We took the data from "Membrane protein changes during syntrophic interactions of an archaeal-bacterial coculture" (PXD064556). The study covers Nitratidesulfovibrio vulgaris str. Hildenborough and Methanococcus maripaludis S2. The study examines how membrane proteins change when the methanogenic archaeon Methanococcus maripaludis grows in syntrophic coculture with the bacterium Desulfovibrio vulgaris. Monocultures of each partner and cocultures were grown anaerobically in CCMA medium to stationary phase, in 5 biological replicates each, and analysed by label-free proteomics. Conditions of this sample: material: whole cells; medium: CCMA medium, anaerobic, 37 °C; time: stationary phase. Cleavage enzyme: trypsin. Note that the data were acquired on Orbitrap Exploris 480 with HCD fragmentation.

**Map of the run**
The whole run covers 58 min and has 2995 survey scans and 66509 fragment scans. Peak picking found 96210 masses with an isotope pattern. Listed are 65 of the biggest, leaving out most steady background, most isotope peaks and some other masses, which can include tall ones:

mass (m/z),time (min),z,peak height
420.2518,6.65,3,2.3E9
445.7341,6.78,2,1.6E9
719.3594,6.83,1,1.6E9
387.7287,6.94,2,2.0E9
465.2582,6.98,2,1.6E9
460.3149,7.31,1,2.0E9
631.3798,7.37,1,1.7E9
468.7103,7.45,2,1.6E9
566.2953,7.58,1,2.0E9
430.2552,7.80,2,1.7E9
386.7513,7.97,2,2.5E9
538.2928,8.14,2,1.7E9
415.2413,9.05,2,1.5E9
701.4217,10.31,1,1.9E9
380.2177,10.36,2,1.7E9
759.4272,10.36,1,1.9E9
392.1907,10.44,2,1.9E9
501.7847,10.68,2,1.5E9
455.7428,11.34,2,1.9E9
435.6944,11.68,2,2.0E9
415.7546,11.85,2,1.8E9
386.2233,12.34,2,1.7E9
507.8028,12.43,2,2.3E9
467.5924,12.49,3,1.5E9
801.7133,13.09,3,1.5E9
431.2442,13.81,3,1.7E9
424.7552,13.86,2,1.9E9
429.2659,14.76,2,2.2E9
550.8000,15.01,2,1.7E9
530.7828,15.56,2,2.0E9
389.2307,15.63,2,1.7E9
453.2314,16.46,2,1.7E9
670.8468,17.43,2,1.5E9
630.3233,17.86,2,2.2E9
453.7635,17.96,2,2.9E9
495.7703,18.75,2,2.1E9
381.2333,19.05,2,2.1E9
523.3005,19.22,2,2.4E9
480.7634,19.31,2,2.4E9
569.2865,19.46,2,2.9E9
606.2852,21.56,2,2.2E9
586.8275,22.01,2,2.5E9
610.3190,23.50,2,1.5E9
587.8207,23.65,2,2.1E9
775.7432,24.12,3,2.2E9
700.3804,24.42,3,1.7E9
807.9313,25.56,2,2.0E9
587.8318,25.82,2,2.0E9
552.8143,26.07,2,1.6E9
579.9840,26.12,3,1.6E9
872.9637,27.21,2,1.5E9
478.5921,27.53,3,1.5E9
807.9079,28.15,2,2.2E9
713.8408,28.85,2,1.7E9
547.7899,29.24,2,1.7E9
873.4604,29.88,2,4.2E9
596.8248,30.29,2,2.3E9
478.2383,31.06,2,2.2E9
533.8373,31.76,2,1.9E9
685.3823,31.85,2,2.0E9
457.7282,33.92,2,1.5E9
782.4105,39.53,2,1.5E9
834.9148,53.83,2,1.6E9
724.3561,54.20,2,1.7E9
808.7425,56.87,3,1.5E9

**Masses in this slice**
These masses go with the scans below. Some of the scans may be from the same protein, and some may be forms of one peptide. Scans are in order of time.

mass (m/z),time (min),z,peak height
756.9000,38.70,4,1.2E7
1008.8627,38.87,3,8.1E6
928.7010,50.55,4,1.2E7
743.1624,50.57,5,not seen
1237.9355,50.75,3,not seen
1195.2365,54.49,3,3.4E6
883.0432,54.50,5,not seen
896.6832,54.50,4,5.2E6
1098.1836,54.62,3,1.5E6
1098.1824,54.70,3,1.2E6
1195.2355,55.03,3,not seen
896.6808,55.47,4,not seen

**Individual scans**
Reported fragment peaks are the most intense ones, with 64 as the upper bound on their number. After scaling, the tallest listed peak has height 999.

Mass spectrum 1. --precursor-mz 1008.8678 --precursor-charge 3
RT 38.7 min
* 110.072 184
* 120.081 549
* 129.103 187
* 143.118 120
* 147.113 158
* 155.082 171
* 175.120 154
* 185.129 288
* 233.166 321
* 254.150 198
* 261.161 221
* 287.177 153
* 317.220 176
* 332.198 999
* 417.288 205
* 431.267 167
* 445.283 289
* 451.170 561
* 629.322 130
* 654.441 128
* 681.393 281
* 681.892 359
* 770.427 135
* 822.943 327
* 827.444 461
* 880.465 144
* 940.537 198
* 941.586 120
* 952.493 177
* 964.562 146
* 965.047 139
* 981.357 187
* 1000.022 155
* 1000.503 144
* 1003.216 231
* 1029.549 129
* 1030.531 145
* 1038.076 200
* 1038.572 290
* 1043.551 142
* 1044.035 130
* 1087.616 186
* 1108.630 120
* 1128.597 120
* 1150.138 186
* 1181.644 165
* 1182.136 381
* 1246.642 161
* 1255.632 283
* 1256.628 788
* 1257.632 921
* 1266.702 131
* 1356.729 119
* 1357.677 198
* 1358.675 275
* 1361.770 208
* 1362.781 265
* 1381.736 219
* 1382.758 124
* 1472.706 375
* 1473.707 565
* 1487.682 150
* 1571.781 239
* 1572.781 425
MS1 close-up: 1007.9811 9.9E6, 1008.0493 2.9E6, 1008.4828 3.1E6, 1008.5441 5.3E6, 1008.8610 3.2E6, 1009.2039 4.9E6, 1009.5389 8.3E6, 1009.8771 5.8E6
Fragment ions:
147.113,y_1 +K
1108.630,y_9
1361.770,y_12 +PGV
681.393,y_12(2+)
261.161,b_2 +FL
1257.632,b_11
629.322,b_11(2+)
129.103,y_1-18
233.166,a_2
110.072,H immonium
120.081,F immonium
681.892,y_12(2+) isotope
1362.781,y_12 isotope
Peptide call: FLSQPFHVAETFTGTPGVYVKLEDTIK (0.60)
Protein: ATP synthase subunit beta (atpD, Q72E04, Nitratidesulfovibrio vulgaris), if the peptide is right
Likely also present: IAFIVDTPESEYYGIAVK (2+), giving b_2 185.129, y_3 317.220, b_3 332.198, b_4 445.283, y_11 1255.632

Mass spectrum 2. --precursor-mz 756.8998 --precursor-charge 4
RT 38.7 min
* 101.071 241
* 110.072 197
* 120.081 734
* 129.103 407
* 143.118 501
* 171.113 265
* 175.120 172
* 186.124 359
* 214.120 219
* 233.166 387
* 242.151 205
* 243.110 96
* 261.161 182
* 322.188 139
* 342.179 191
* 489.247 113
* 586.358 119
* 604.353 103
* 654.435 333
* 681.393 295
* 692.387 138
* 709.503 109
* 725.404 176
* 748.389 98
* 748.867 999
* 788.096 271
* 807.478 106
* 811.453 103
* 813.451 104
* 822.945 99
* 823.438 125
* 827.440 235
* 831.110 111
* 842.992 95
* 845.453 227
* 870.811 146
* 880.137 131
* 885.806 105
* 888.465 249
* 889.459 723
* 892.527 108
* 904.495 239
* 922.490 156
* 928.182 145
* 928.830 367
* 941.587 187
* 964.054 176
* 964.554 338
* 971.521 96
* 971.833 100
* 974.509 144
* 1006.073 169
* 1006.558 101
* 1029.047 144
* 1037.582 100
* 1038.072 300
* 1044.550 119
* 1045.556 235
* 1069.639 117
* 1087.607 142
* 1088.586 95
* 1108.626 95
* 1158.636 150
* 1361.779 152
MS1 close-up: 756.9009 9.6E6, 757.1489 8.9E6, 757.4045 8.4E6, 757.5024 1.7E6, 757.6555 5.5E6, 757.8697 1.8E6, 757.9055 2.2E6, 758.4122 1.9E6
Fragment ions:
1108.626,y_9
604.353,y_10(2+) +V
1361.779,y_12 +PG
681.393,y_12(2+)
261.161,b_2 +FL
129.103,y_1-18
233.166,a_2
101.071,Q immonium
110.072,H immonium
120.081,F immonium
Peptide call: FLSQPFHVAETFTGTPGVYVKLEDTIK (0.60)
Protein: ATP synthase subunit beta (atpD, Q72E04, Nitratidesulfovibrio vulgaris), if the peptide is right

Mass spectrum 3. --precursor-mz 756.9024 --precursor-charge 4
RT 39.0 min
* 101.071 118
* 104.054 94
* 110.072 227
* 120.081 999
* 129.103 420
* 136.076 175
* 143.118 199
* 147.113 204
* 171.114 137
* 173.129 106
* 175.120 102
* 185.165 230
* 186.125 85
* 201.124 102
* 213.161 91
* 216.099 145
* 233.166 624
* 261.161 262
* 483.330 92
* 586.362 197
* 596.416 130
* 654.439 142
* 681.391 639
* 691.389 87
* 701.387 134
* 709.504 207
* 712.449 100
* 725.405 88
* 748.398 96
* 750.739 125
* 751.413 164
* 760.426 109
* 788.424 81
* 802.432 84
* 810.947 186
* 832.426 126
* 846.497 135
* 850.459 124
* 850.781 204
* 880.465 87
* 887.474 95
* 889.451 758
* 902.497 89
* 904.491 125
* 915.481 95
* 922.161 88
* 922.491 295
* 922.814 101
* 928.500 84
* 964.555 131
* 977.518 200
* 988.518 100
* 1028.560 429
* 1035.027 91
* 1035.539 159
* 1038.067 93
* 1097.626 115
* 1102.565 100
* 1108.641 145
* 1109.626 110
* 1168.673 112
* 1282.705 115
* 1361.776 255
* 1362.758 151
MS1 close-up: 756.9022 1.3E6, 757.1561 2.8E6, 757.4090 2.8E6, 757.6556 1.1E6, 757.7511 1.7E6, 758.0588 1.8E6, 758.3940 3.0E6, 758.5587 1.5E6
Fragment ions:
147.113,y_1 +K
846.497,y_7
1108.641,y_9 +YV
1361.776,y_12 +PGV
681.391,y_12(2+)
760.426,y_14(2+) +GT
810.947,y_15(2+) +T
850.459,y_23(3+)
922.161,y_25(3+) +SQ
261.161,b_2 +FL
832.426,b_15(2+)
129.103,y_1-18
701.387,y_6-17
751.413,y_14-18(2+)
802.432,y_15-17(2+)
233.166,a_2
101.071,Q immonium
110.072,H immonium
120.081,F immonium
136.076,Y immonium
Peptide call: FLSQPFHVAETFTGTPGVYVKLEDTIK (0.90)
Protein: ATP synthase subunit beta (atpD, Q72E04, Nitratidesulfovibrio vulgaris)
Likely also present: KAAVILISDGEANVGMDPVTAAK (3+), giving b_5 483.330, y_6 586.362, b_6 596.416, b_7 709.504, y_9 889.451, y_10 988.518, b_11 1097.626, y_11 1102.565, b_13 1282.705

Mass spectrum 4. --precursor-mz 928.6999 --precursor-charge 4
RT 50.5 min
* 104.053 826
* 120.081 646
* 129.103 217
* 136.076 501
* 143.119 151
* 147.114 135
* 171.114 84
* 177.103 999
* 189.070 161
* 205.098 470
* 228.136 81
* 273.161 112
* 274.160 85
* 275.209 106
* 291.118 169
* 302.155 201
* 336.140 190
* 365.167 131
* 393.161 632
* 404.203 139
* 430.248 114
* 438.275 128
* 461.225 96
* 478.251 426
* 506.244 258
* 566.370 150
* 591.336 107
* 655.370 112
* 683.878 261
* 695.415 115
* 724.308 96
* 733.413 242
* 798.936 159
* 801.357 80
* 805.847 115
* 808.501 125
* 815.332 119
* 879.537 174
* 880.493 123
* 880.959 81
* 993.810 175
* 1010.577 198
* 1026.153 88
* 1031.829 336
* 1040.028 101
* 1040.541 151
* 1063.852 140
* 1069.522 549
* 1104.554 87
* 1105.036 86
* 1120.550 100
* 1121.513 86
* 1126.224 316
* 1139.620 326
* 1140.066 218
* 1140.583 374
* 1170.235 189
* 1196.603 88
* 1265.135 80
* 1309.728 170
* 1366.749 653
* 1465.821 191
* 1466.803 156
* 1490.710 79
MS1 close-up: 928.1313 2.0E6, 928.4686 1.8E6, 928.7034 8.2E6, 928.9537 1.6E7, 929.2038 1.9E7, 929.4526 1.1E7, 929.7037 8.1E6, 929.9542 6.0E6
Fragment ions:
147.114,y_1 +K
275.209,y_2 +K
438.275,y_3 +Y
566.370,y_4 +K
695.415,y_5 +E
808.501,y_6 +L
879.537,y_7 +A
1010.577,y_8 +M
1139.620,y_9 +E
1309.728,y_11 +GI
655.370,y_11(2+)
1366.749,y_12 +G
683.878,y_12(2+)
1465.821,y_13 +V
733.413,y_13(2+)
798.936,y_14(2+) +M
1040.028,y_18(2+)
1104.554,y_19(2+) +E
1140.066,y_20(2+) +A
1196.603,y_21(2+) +L
1265.135,y_22(2+) +H
993.810,y_26(3+)
1031.829,y_27(3+) +N
1069.522,y_28(3+) +L
1126.224,y_30(3+) +GI
205.098,b_2 +GF
336.140,b_3 +M
393.161,b_4 +G
506.244,b_5 +I
129.103,y_1-18
177.103,a_2
365.167,a_4
478.251,a_5
143.119,GI-28 internal
171.114,GI internal
189.070,MG internal
228.136,LN internal
302.155,MGI internal
104.053,M immonium
120.081,F immonium
136.076,Y immonium
Peptide call: GFMGILNGDYDHLAEGDFYMVGGIEMALEKYKK (0.99)
Protein: ATP synthase subunit beta (atpD, Q72E04, Nitratidesulfovibrio vulgaris)

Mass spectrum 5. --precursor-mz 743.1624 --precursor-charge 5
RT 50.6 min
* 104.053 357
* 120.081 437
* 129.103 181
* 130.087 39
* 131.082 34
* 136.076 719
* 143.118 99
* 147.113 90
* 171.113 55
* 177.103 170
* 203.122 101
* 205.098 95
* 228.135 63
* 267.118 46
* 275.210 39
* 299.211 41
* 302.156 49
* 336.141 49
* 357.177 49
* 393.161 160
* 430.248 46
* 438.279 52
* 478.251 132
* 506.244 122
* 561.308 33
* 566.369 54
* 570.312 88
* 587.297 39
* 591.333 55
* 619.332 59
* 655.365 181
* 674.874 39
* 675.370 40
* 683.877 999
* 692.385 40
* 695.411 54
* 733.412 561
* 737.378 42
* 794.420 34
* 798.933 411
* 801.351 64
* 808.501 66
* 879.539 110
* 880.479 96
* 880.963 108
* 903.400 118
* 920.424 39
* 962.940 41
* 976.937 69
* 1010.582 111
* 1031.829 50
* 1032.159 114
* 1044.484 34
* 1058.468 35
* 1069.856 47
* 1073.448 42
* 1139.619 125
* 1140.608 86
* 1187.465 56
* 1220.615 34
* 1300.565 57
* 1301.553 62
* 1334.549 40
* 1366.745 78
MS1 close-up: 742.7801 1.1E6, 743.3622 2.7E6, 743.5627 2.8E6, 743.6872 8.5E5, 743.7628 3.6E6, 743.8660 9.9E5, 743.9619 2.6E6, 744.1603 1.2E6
The same neutral mass as scan 4, at another charge and at about the same time. The peaks in common include scan 4's y_8, y_9, y_11(2+), y_12, y_12(2+), y_13(2+), y_14(2+) and y_27(3+).
Fragment ions:
147.113,y_1 +K
275.210,y_2 +K
438.279,y_3 +Y
566.369,y_4 +K
695.411,y_5 +E
808.501,y_6 +L
879.539,y_7 +A
1010.582,y_8 +M
1139.619,y_9 +E
570.312,y_9(2+)
655.365,y_11(2+) +GI
1366.745,y_12 +G
683.877,y_12(2+)
733.412,y_13(2+) +V
798.933,y_14(2+) +M
1031.829,y_27(3+)
205.098,b_2 +GF
336.141,b_3 +M
393.161,b_4 +G
506.244,b_5 +I
619.332,b_6 +L
903.400,b_17(2+)
976.937,b_18(2+) +F
1058.468,b_19(2+) +Y
129.103,y_1-18
130.087,y_1-17
561.308,y_9-18(2+)
674.874,y_12-18(2+)
675.370,y_12-17(2+)
177.103,a_2
478.251,a_5
591.333,a_6
143.118,GI-28 internal
171.113,GI internal
228.135,LN internal
302.156,MGI internal
357.177,GGIE internal
104.053,M immonium
120.081,F immonium
136.076,Y immonium
1032.159,y_27(3+) isotope
Peptide call: GFMGILNGDYDHLAEGDFYMVGGIEMALEKYKK (0.99)
Protein: ATP synthase subunit beta (atpD, Q72E04, Nitratidesulfovibrio vulgaris)

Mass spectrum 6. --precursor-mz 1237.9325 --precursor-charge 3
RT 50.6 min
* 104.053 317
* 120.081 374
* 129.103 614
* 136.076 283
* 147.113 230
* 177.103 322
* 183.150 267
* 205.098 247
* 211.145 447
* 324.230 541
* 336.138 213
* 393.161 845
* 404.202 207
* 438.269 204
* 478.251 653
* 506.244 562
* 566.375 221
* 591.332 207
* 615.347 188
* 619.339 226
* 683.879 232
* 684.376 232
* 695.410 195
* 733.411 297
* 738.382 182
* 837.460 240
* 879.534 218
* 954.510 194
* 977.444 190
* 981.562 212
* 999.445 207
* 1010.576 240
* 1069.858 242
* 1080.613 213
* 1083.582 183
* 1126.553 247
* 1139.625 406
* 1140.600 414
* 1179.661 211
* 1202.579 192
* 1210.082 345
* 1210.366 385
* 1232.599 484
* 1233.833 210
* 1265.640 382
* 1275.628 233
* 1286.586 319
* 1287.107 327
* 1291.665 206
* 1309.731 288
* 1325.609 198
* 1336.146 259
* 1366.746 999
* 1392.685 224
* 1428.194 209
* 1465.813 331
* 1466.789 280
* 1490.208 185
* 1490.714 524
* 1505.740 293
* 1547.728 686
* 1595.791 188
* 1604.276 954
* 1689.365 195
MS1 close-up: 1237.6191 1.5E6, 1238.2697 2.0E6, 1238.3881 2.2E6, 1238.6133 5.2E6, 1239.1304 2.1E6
The same neutral mass as scan 5, at another charge and at about the same time. Recurring here: scan 5's y_4, y_5, y_7, y_8, y_9, y_12, y_12(2+) and y_13(2+).
Fragment ions:
147.113,y_1 +K
438.269,y_3 +YK
566.375,y_4 +K
695.410,y_5 +E
879.534,y_7 +AL
1010.576,y_8 +M
1139.625,y_9 +E
1309.731,y_11 +GI
1366.746,y_12 +G
683.879,y_12(2+)
1465.813,y_13 +V
733.411,y_13(2+)
1490.208,y_26(2+)
205.098,b_2 +GF
336.138,b_3 +M
393.161,b_4 +G
506.244,b_5 +I
129.103,y_1-18
177.103,a_2
478.251,a_5
104.053,M immonium
120.081,F immonium
136.076,Y immonium
684.376,y_12(2+) isotope
1490.714,y_26(2+) isotope
Peptide call: GFMGILNGDYDHLAEGDFYMVGGIEMALEKYKK (0.99)
Protein: ATP synthase subunit beta (atpD, Q72E04, Nitratidesulfovibrio vulgaris)

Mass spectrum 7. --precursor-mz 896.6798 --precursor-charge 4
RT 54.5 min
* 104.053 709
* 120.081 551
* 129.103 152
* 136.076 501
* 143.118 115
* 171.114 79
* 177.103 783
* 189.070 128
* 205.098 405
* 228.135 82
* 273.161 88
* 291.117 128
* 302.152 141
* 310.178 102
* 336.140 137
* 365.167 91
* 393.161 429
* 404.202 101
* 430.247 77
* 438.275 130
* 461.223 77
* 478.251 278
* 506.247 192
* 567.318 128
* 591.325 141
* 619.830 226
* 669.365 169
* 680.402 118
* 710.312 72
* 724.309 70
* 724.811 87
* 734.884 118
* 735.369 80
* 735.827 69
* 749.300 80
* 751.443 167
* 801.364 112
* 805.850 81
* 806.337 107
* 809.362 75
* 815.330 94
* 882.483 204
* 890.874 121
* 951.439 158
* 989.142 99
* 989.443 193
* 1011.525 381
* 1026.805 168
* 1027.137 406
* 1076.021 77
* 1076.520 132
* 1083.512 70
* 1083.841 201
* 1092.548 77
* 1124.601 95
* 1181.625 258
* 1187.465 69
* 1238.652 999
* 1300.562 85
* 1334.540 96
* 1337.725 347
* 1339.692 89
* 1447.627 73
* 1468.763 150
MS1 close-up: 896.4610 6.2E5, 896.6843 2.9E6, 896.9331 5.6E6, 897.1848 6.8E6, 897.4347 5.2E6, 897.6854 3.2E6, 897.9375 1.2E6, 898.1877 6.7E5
Compared with scan 4, the neutral mass is about 128.08 Da lighter. Recurring here: scan 4's b_2, b_3, b_4 and b_5. Shifted by that mass, divided by the ion's charge: that scan's y_7 to 751.443 (y_6 here), y_8 to 882.483 (y_7 here), y_9 to 1011.525 (y_8 here), y_11 to 1181.625 (y_10 here), y_11(2+) to 591.325 (y_10(2+) here).
Fragment ions:
310.178,y_2 +YK
438.275,y_3 +K
567.318,y_4 +E
680.402,y_5 +L
751.443,y_6 +A
882.483,y_7 +M
1011.525,y_8 +E
1124.601,y_9 +I
1181.625,y_10 +G
591.325,y_10(2+)
1238.652,y_11 +G
619.830,y_11(2+)
1337.725,y_12 +V
669.365,y_12(2+)
1468.763,y_13 +M
734.884,y_13(2+)
1076.021,y_19(2+)
1083.512,y_29(3+)
205.098,b_2 +GF
336.140,b_3 +M
393.161,b_4 +G
506.247,b_5 +I
129.103,y_1-18
177.103,a_2
365.167,a_4
478.251,a_5
143.118,GI-28 internal
171.114,GI internal
189.070,MG internal
228.135,LN internal
104.053,M immonium
120.081,F immonium
136.076,Y immonium
1076.520,y_19(2+) isotope
1083.841,y_29(3+) isotope
Peptide call: GFMGILNGDYDHLAEGDFYMVGGIEMALEKYK (0.99)
Protein: ATP synthase subunit beta (atpD, Q72E04, Nitratidesulfovibrio vulgaris)

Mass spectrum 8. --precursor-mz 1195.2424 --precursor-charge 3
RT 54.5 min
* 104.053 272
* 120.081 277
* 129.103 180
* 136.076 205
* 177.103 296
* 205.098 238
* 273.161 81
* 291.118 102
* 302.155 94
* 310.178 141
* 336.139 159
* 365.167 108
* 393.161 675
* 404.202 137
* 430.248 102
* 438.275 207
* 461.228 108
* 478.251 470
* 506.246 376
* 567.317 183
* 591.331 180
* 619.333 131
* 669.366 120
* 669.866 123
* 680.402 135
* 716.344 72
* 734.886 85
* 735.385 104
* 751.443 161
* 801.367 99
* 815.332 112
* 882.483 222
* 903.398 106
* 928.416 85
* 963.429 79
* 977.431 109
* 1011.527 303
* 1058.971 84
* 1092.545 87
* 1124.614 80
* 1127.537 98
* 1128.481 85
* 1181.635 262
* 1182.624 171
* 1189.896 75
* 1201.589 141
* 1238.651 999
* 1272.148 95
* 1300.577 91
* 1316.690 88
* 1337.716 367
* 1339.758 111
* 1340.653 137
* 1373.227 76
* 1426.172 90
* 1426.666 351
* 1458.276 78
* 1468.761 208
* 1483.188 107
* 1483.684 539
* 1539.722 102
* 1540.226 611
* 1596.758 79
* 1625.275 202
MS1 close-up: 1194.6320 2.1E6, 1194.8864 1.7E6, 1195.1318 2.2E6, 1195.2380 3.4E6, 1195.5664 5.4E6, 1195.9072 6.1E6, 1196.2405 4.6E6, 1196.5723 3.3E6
The same neutral mass as scan 7, in a different charge state and at about the same time. Shared peaks include scan 7's y_8, y_9, y_10, y_11, y_12, y_12(2+), y_13 and y_13(2+).
Fragment ions:
310.178,y_2 +YK
438.275,y_3 +K
567.317,y_4 +E
680.402,y_5 +L
751.443,y_6 +A
882.483,y_7 +M
1011.527,y_8 +E
1124.614,y_9 +I
1181.635,y_10 +G
1238.651,y_11 +G
1337.716,y_12 +V
669.366,y_12(2+)
1468.761,y_13 +M
734.886,y_13(2+)
1426.172,y_25(2+)
1483.188,y_26(2+) +N
1539.722,y_27(2+) +L
205.098,b_2 +GF
336.139,b_3 +M
393.161,b_4 +G
506.246,b_5 +I
619.333,b_6 +L
903.398,b_17(2+)
129.103,y_1-18
716.344,b_7-17
177.103,a_2
365.167,a_4
478.251,a_5
302.155,MGI internal
104.053,M immonium
120.081,F immonium
136.076,Y immonium
669.866,y_12(2+) isotope
735.385,y_13(2+) isotope
Peptide call: GFMGILNGDYDHLAEGDFYMVGGIEMALEKYK (0.90)
Protein: ATP synthase subunit beta (atpD, Q72E04, Nitratidesulfovibrio vulgaris)

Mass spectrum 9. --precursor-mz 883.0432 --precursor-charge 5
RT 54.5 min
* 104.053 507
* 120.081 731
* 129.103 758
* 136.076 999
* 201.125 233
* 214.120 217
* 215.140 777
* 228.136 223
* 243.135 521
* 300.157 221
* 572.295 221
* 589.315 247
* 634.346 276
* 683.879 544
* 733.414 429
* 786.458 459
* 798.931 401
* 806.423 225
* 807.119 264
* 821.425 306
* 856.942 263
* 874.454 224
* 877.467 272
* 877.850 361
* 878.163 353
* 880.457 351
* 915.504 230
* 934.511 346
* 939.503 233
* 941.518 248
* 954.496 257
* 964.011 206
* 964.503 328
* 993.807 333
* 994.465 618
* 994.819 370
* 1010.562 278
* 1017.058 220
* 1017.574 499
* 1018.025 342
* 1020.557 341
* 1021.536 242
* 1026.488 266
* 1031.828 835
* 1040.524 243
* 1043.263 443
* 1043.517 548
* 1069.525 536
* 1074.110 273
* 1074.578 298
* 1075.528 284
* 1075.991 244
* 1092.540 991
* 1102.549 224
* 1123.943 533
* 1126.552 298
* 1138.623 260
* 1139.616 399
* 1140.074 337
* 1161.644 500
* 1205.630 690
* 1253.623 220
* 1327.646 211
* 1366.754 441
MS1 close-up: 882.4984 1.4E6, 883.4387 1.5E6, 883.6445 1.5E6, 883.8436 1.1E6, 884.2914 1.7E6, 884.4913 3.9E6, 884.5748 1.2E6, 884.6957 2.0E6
Against scan 6, the neutral mass is about 699.40 Da heavier. Shared peaks include that scan's y_8, y_9, y_12, y_12(2+) and y_13(2+). Shifted by that mass: that scan's b_4 to 1092.540 (b_10 here), b_5 to 1205.630 (b_11 here).
Fragment ions:
1010.562,y_8
1139.616,y_9 +E
1366.754,y_12 +GGI
683.879,y_12(2+)
733.414,y_13(2+) +V
798.931,y_14(2+) +M
880.457,y_15(2+) +Y
1140.074,y_20(2+)
993.807,y_26(3+)
1031.828,y_27(3+) +N
1069.525,y_28(3+) +L
243.135,b_2 +LE
572.295,b_5 +DTI
1092.540,b_10
1205.630,b_11 +I
1102.549,b_20(2+)
129.103,y_1-18
1075.528,b_10-17
215.140,a_2
214.120,VGG internal
228.136,LN internal
300.157,GIE internal
104.053,M immonium
120.081,F immonium
136.076,Y immonium
Peptide call: LEDTIKGFMGILNGDYDHLAEGDFYMVGGIEMALEKYKK (0.90)
Protein: ATP synthase subunit beta (atpD, Q72E04, Nitratidesulfovibrio vulgaris)

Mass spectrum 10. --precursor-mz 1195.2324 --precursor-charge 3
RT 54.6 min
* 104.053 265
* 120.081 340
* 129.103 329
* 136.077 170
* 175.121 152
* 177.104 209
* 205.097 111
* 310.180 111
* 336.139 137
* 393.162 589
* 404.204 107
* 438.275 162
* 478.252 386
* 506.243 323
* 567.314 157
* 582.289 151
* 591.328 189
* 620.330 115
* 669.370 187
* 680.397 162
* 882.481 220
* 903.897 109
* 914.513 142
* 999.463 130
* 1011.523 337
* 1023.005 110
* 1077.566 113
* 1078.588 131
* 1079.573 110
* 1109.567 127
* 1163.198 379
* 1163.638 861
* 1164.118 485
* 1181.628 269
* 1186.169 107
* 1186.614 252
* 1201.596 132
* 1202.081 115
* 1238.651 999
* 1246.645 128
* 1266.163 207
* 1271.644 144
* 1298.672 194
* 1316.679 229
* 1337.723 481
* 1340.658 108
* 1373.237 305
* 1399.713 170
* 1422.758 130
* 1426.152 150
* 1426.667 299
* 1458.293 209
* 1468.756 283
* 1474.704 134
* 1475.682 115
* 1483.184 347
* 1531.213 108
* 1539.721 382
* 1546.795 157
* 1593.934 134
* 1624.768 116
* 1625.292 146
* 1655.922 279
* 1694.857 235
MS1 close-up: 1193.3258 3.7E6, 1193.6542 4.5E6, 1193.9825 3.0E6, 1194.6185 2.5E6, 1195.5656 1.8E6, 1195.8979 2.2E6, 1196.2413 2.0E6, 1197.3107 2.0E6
Same neutral mass as scan 7, in a different charge state and at about the same time. Shared peaks include that scan's y_5, y_7, y_8, y_10, y_11, y_12, y_12(2+) and y_13.
Fragment ions:
310.180,y_2 +YK
438.275,y_3 +K
567.314,y_4 +E
680.397,y_5 +L
882.481,y_7 +MA
1011.523,y_8 +E
1181.628,y_10 +GI
1238.651,y_11 +G
1337.723,y_12 +V
669.370,y_12(2+)
1468.756,y_13 +M
1426.152,y_25(2+)
1483.184,y_26(2+) +N
1539.721,y_27(2+) +L
1624.768,y_29(2+) +GI
205.097,b_2 +GF
336.139,b_3 +M
393.162,b_4 +G
506.243,b_5 +I
129.103,y_1-18
1531.213,y_27-17(2+)
177.104,a_2
478.252,a_5
104.053,M immonium
120.081,F immonium
136.077,Y immonium
Peptide call: GFMGILNGDYDHLAEGDFYMVGGIEMALEKYK (0.99)
Protein: ATP synthase subunit beta (atpD, Q72E04, Nitratidesulfovibrio vulgaris)

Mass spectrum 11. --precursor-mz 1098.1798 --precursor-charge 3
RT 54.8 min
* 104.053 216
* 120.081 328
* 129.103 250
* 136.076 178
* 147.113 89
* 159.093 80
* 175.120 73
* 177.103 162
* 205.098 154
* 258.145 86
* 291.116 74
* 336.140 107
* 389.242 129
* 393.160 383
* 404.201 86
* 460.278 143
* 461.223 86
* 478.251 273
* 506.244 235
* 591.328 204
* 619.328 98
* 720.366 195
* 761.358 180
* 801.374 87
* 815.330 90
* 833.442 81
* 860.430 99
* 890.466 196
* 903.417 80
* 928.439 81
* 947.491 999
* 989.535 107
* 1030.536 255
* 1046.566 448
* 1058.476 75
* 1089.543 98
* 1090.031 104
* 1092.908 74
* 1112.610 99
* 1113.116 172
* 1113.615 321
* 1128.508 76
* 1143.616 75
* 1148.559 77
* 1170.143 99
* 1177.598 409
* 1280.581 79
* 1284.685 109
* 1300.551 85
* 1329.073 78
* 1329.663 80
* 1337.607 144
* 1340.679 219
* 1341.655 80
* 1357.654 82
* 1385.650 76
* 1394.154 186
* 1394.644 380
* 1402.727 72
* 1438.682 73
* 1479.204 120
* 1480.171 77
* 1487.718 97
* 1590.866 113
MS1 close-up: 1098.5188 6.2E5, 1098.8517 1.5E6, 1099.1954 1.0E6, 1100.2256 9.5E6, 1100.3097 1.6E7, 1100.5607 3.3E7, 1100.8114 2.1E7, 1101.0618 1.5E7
Against scan 10, this peptide measures about 291.16 Da lighter. Recurring here: scan 10's b_2, b_3, b_4 and b_5. Moved by the same mass: scan 10's y_3 to 147.113 (y_1 here), y_5 to 389.242 (y_3 here), y_7 to 591.328 (y_5 here), y_8 to 720.366 (y_6 here), y_10 to 890.466 (y_8 here).
Fragment ions:
147.113,y_1 +K
389.242,y_3 +LE
460.278,y_4 +A
591.328,y_5 +M
720.366,y_6 +E
833.442,y_7 +I
890.466,y_8 +G
947.491,y_9 +G
1046.566,y_10 +V
1177.598,y_11 +M
1340.679,y_12 +Y
1487.718,y_13 +F
1280.581,y_23(2+)
1337.607,y_24(2+) +N
1394.154,y_25(2+) +L
1479.204,y_27(2+) +GI
205.098,b_2 +GF
336.140,b_3 +M
393.160,b_4 +G
506.244,b_5 +I
619.328,b_6 +L
1058.476,b_19(2+)
129.103,y_1-18
258.145,y_2-18
1329.073,y_24-17(2+)
1385.650,y_25-17(2+)
177.103,a_2
478.251,a_5
104.053,M immonium
120.081,F immonium
136.076,Y immonium
1394.644,y_25(2+) isotope
Peptide call: GFMGILNGDYDHLAEGDFYMVGGIEMALEK (0.99)
Protein: ATP synthase subunit beta (atpD, Q72E04, Nitratidesulfovibrio vulgaris)

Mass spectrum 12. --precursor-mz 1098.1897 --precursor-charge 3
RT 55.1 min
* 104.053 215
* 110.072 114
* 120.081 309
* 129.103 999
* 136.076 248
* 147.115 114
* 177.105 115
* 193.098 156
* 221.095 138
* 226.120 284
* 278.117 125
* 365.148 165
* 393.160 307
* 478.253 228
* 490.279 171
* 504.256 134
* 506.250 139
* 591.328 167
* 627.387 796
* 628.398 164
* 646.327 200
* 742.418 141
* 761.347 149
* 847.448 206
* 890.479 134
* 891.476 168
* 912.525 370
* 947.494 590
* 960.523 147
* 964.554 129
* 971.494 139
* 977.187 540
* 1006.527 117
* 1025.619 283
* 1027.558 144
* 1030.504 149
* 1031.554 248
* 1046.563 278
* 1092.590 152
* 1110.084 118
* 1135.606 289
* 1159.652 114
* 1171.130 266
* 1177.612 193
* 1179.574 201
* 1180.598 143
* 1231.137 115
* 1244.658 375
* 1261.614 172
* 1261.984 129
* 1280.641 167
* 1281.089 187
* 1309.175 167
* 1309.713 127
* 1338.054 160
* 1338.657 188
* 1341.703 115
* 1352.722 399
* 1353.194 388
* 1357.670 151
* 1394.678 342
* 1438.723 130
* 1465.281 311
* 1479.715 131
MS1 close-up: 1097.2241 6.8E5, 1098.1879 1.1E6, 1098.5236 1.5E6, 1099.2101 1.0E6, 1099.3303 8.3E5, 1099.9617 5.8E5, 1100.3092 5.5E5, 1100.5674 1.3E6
The same precursor as scan 11 and at about the same time. Recurring here: scan 11's b_4, b_5, y_1, y_5, y_8, y_9, y_10 and y_11.
Fragment ions:
147.115,y_1 +K
591.328,y_5
890.479,y_8 +GIE
947.494,y_9 +G
1046.563,y_10 +V
1177.612,y_11 +M
393.160,b_4
506.250,b_5 +I
129.103,y_1-18
177.105,a_2
478.253,a_5
104.053,M immonium
110.072,H immonium
120.081,F immonium
136.076,Y immonium
Peptide call: GFMGILNGDYDHLAEGDFYMVGGIEMALEK (0.90)
Protein: ATP synthase subunit beta (atpD, Q72E04, Nitratidesulfovibrio vulgaris)

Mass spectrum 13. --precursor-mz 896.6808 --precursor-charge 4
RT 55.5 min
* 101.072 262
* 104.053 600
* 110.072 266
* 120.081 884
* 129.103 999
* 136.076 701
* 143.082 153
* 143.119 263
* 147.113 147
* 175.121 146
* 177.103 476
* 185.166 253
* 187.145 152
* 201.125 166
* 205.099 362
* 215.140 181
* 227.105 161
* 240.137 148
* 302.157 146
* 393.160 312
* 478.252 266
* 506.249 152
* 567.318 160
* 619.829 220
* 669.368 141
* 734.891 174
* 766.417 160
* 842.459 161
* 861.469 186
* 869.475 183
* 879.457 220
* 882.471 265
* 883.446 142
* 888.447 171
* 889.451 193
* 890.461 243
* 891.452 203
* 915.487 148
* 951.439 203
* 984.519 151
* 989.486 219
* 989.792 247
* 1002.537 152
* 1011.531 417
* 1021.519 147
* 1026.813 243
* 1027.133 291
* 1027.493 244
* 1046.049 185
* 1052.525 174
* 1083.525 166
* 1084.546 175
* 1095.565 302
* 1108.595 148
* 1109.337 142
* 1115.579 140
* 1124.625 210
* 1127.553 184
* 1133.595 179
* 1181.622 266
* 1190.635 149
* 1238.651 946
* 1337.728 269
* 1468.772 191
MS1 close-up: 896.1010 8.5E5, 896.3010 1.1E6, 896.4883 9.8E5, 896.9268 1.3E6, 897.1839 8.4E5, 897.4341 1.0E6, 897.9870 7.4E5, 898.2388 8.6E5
Same precursor as scan 7. Recurring here: that scan's y_10, y_11, y_11(2+), y_12, y_12(2+), y_13, y_13(2+) and y_29(3+).
Fragment ions:
147.113,y_1 +K
567.318,y_4 +EKY
882.471,y_7 +MAL
1011.531,y_8 +E
1124.625,y_9 +I
1181.622,y_10 +G
1238.651,y_11 +G
619.829,y_11(2+)
1337.728,y_12 +V
669.368,y_12(2+)
1468.772,y_13 +M
734.891,y_13(2+)
1026.813,y_27(3+)
1083.525,y_29(3+) +GI
205.099,b_2 +GF
393.160,b_4 +MG
506.249,b_5 +I
129.103,y_1-18
177.103,a_2
478.252,a_5
302.157,MGI internal
104.053,M immonium
110.072,H immonium
120.081,F immonium
136.076,Y immonium
Peptide call: GFMGILNGDYDHLAEGDFYMVGGIEMALEKYK (0.90)
Protein: ATP synthase subunit beta (atpD, Q72E04, Nitratidesulfovibrio vulgaris)

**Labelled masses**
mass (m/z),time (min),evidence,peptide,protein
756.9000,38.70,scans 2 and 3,FLSQPFHVAETFTGTPGVYVKLEDTIK,atpD
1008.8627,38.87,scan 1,FLSQPFHVAETFTGTPGVYVKLEDTIK (uncertain),"atpD, if the peptide is right"
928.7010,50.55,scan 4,GFMGILNGDYDHLAEGDFYMVGGIEMALEKYKK,atpD
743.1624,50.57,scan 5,GFMGILNGDYDHLAEGDFYMVGGIEMALEKYKK,atpD
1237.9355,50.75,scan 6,GFMGILNGDYDHLAEGDFYMVGGIEMALEKYKK,atpD
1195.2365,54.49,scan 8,GFMGILNGDYDHLAEGDFYMVGGIEMALEKYK,atpD
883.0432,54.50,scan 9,LEDTIKGFMGILNGDYDHLAEGDFYMVGGIEMALEKYKK,atpD
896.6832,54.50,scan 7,GFMGILNGDYDHLAEGDFYMVGGIEMALEKYK,atpD
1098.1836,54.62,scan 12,GFMGILNGDYDHLAEGDFYMVGGIEMALEK,atpD
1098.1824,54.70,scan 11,GFMGILNGDYDHLAEGDFYMVGGIEMALEK,atpD
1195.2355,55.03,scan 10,GFMGILNGDYDHLAEGDFYMVGGIEMALEKYK,atpD
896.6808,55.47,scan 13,GFMGILNGDYDHLAEGDFYMVGGIEMALEKYK,atpD

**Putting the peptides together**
- Scans 3, 4, 5, 6, 7, 8, 9, 10, 11, 12 and 13: 5 peptides of ATP synthase subunit beta (atpD, Q72E04, Nitratidesulfovibrio vulgaris). These scans cover residues 407-466 of its 470 residues. Scans 1 and 2 may belong here too.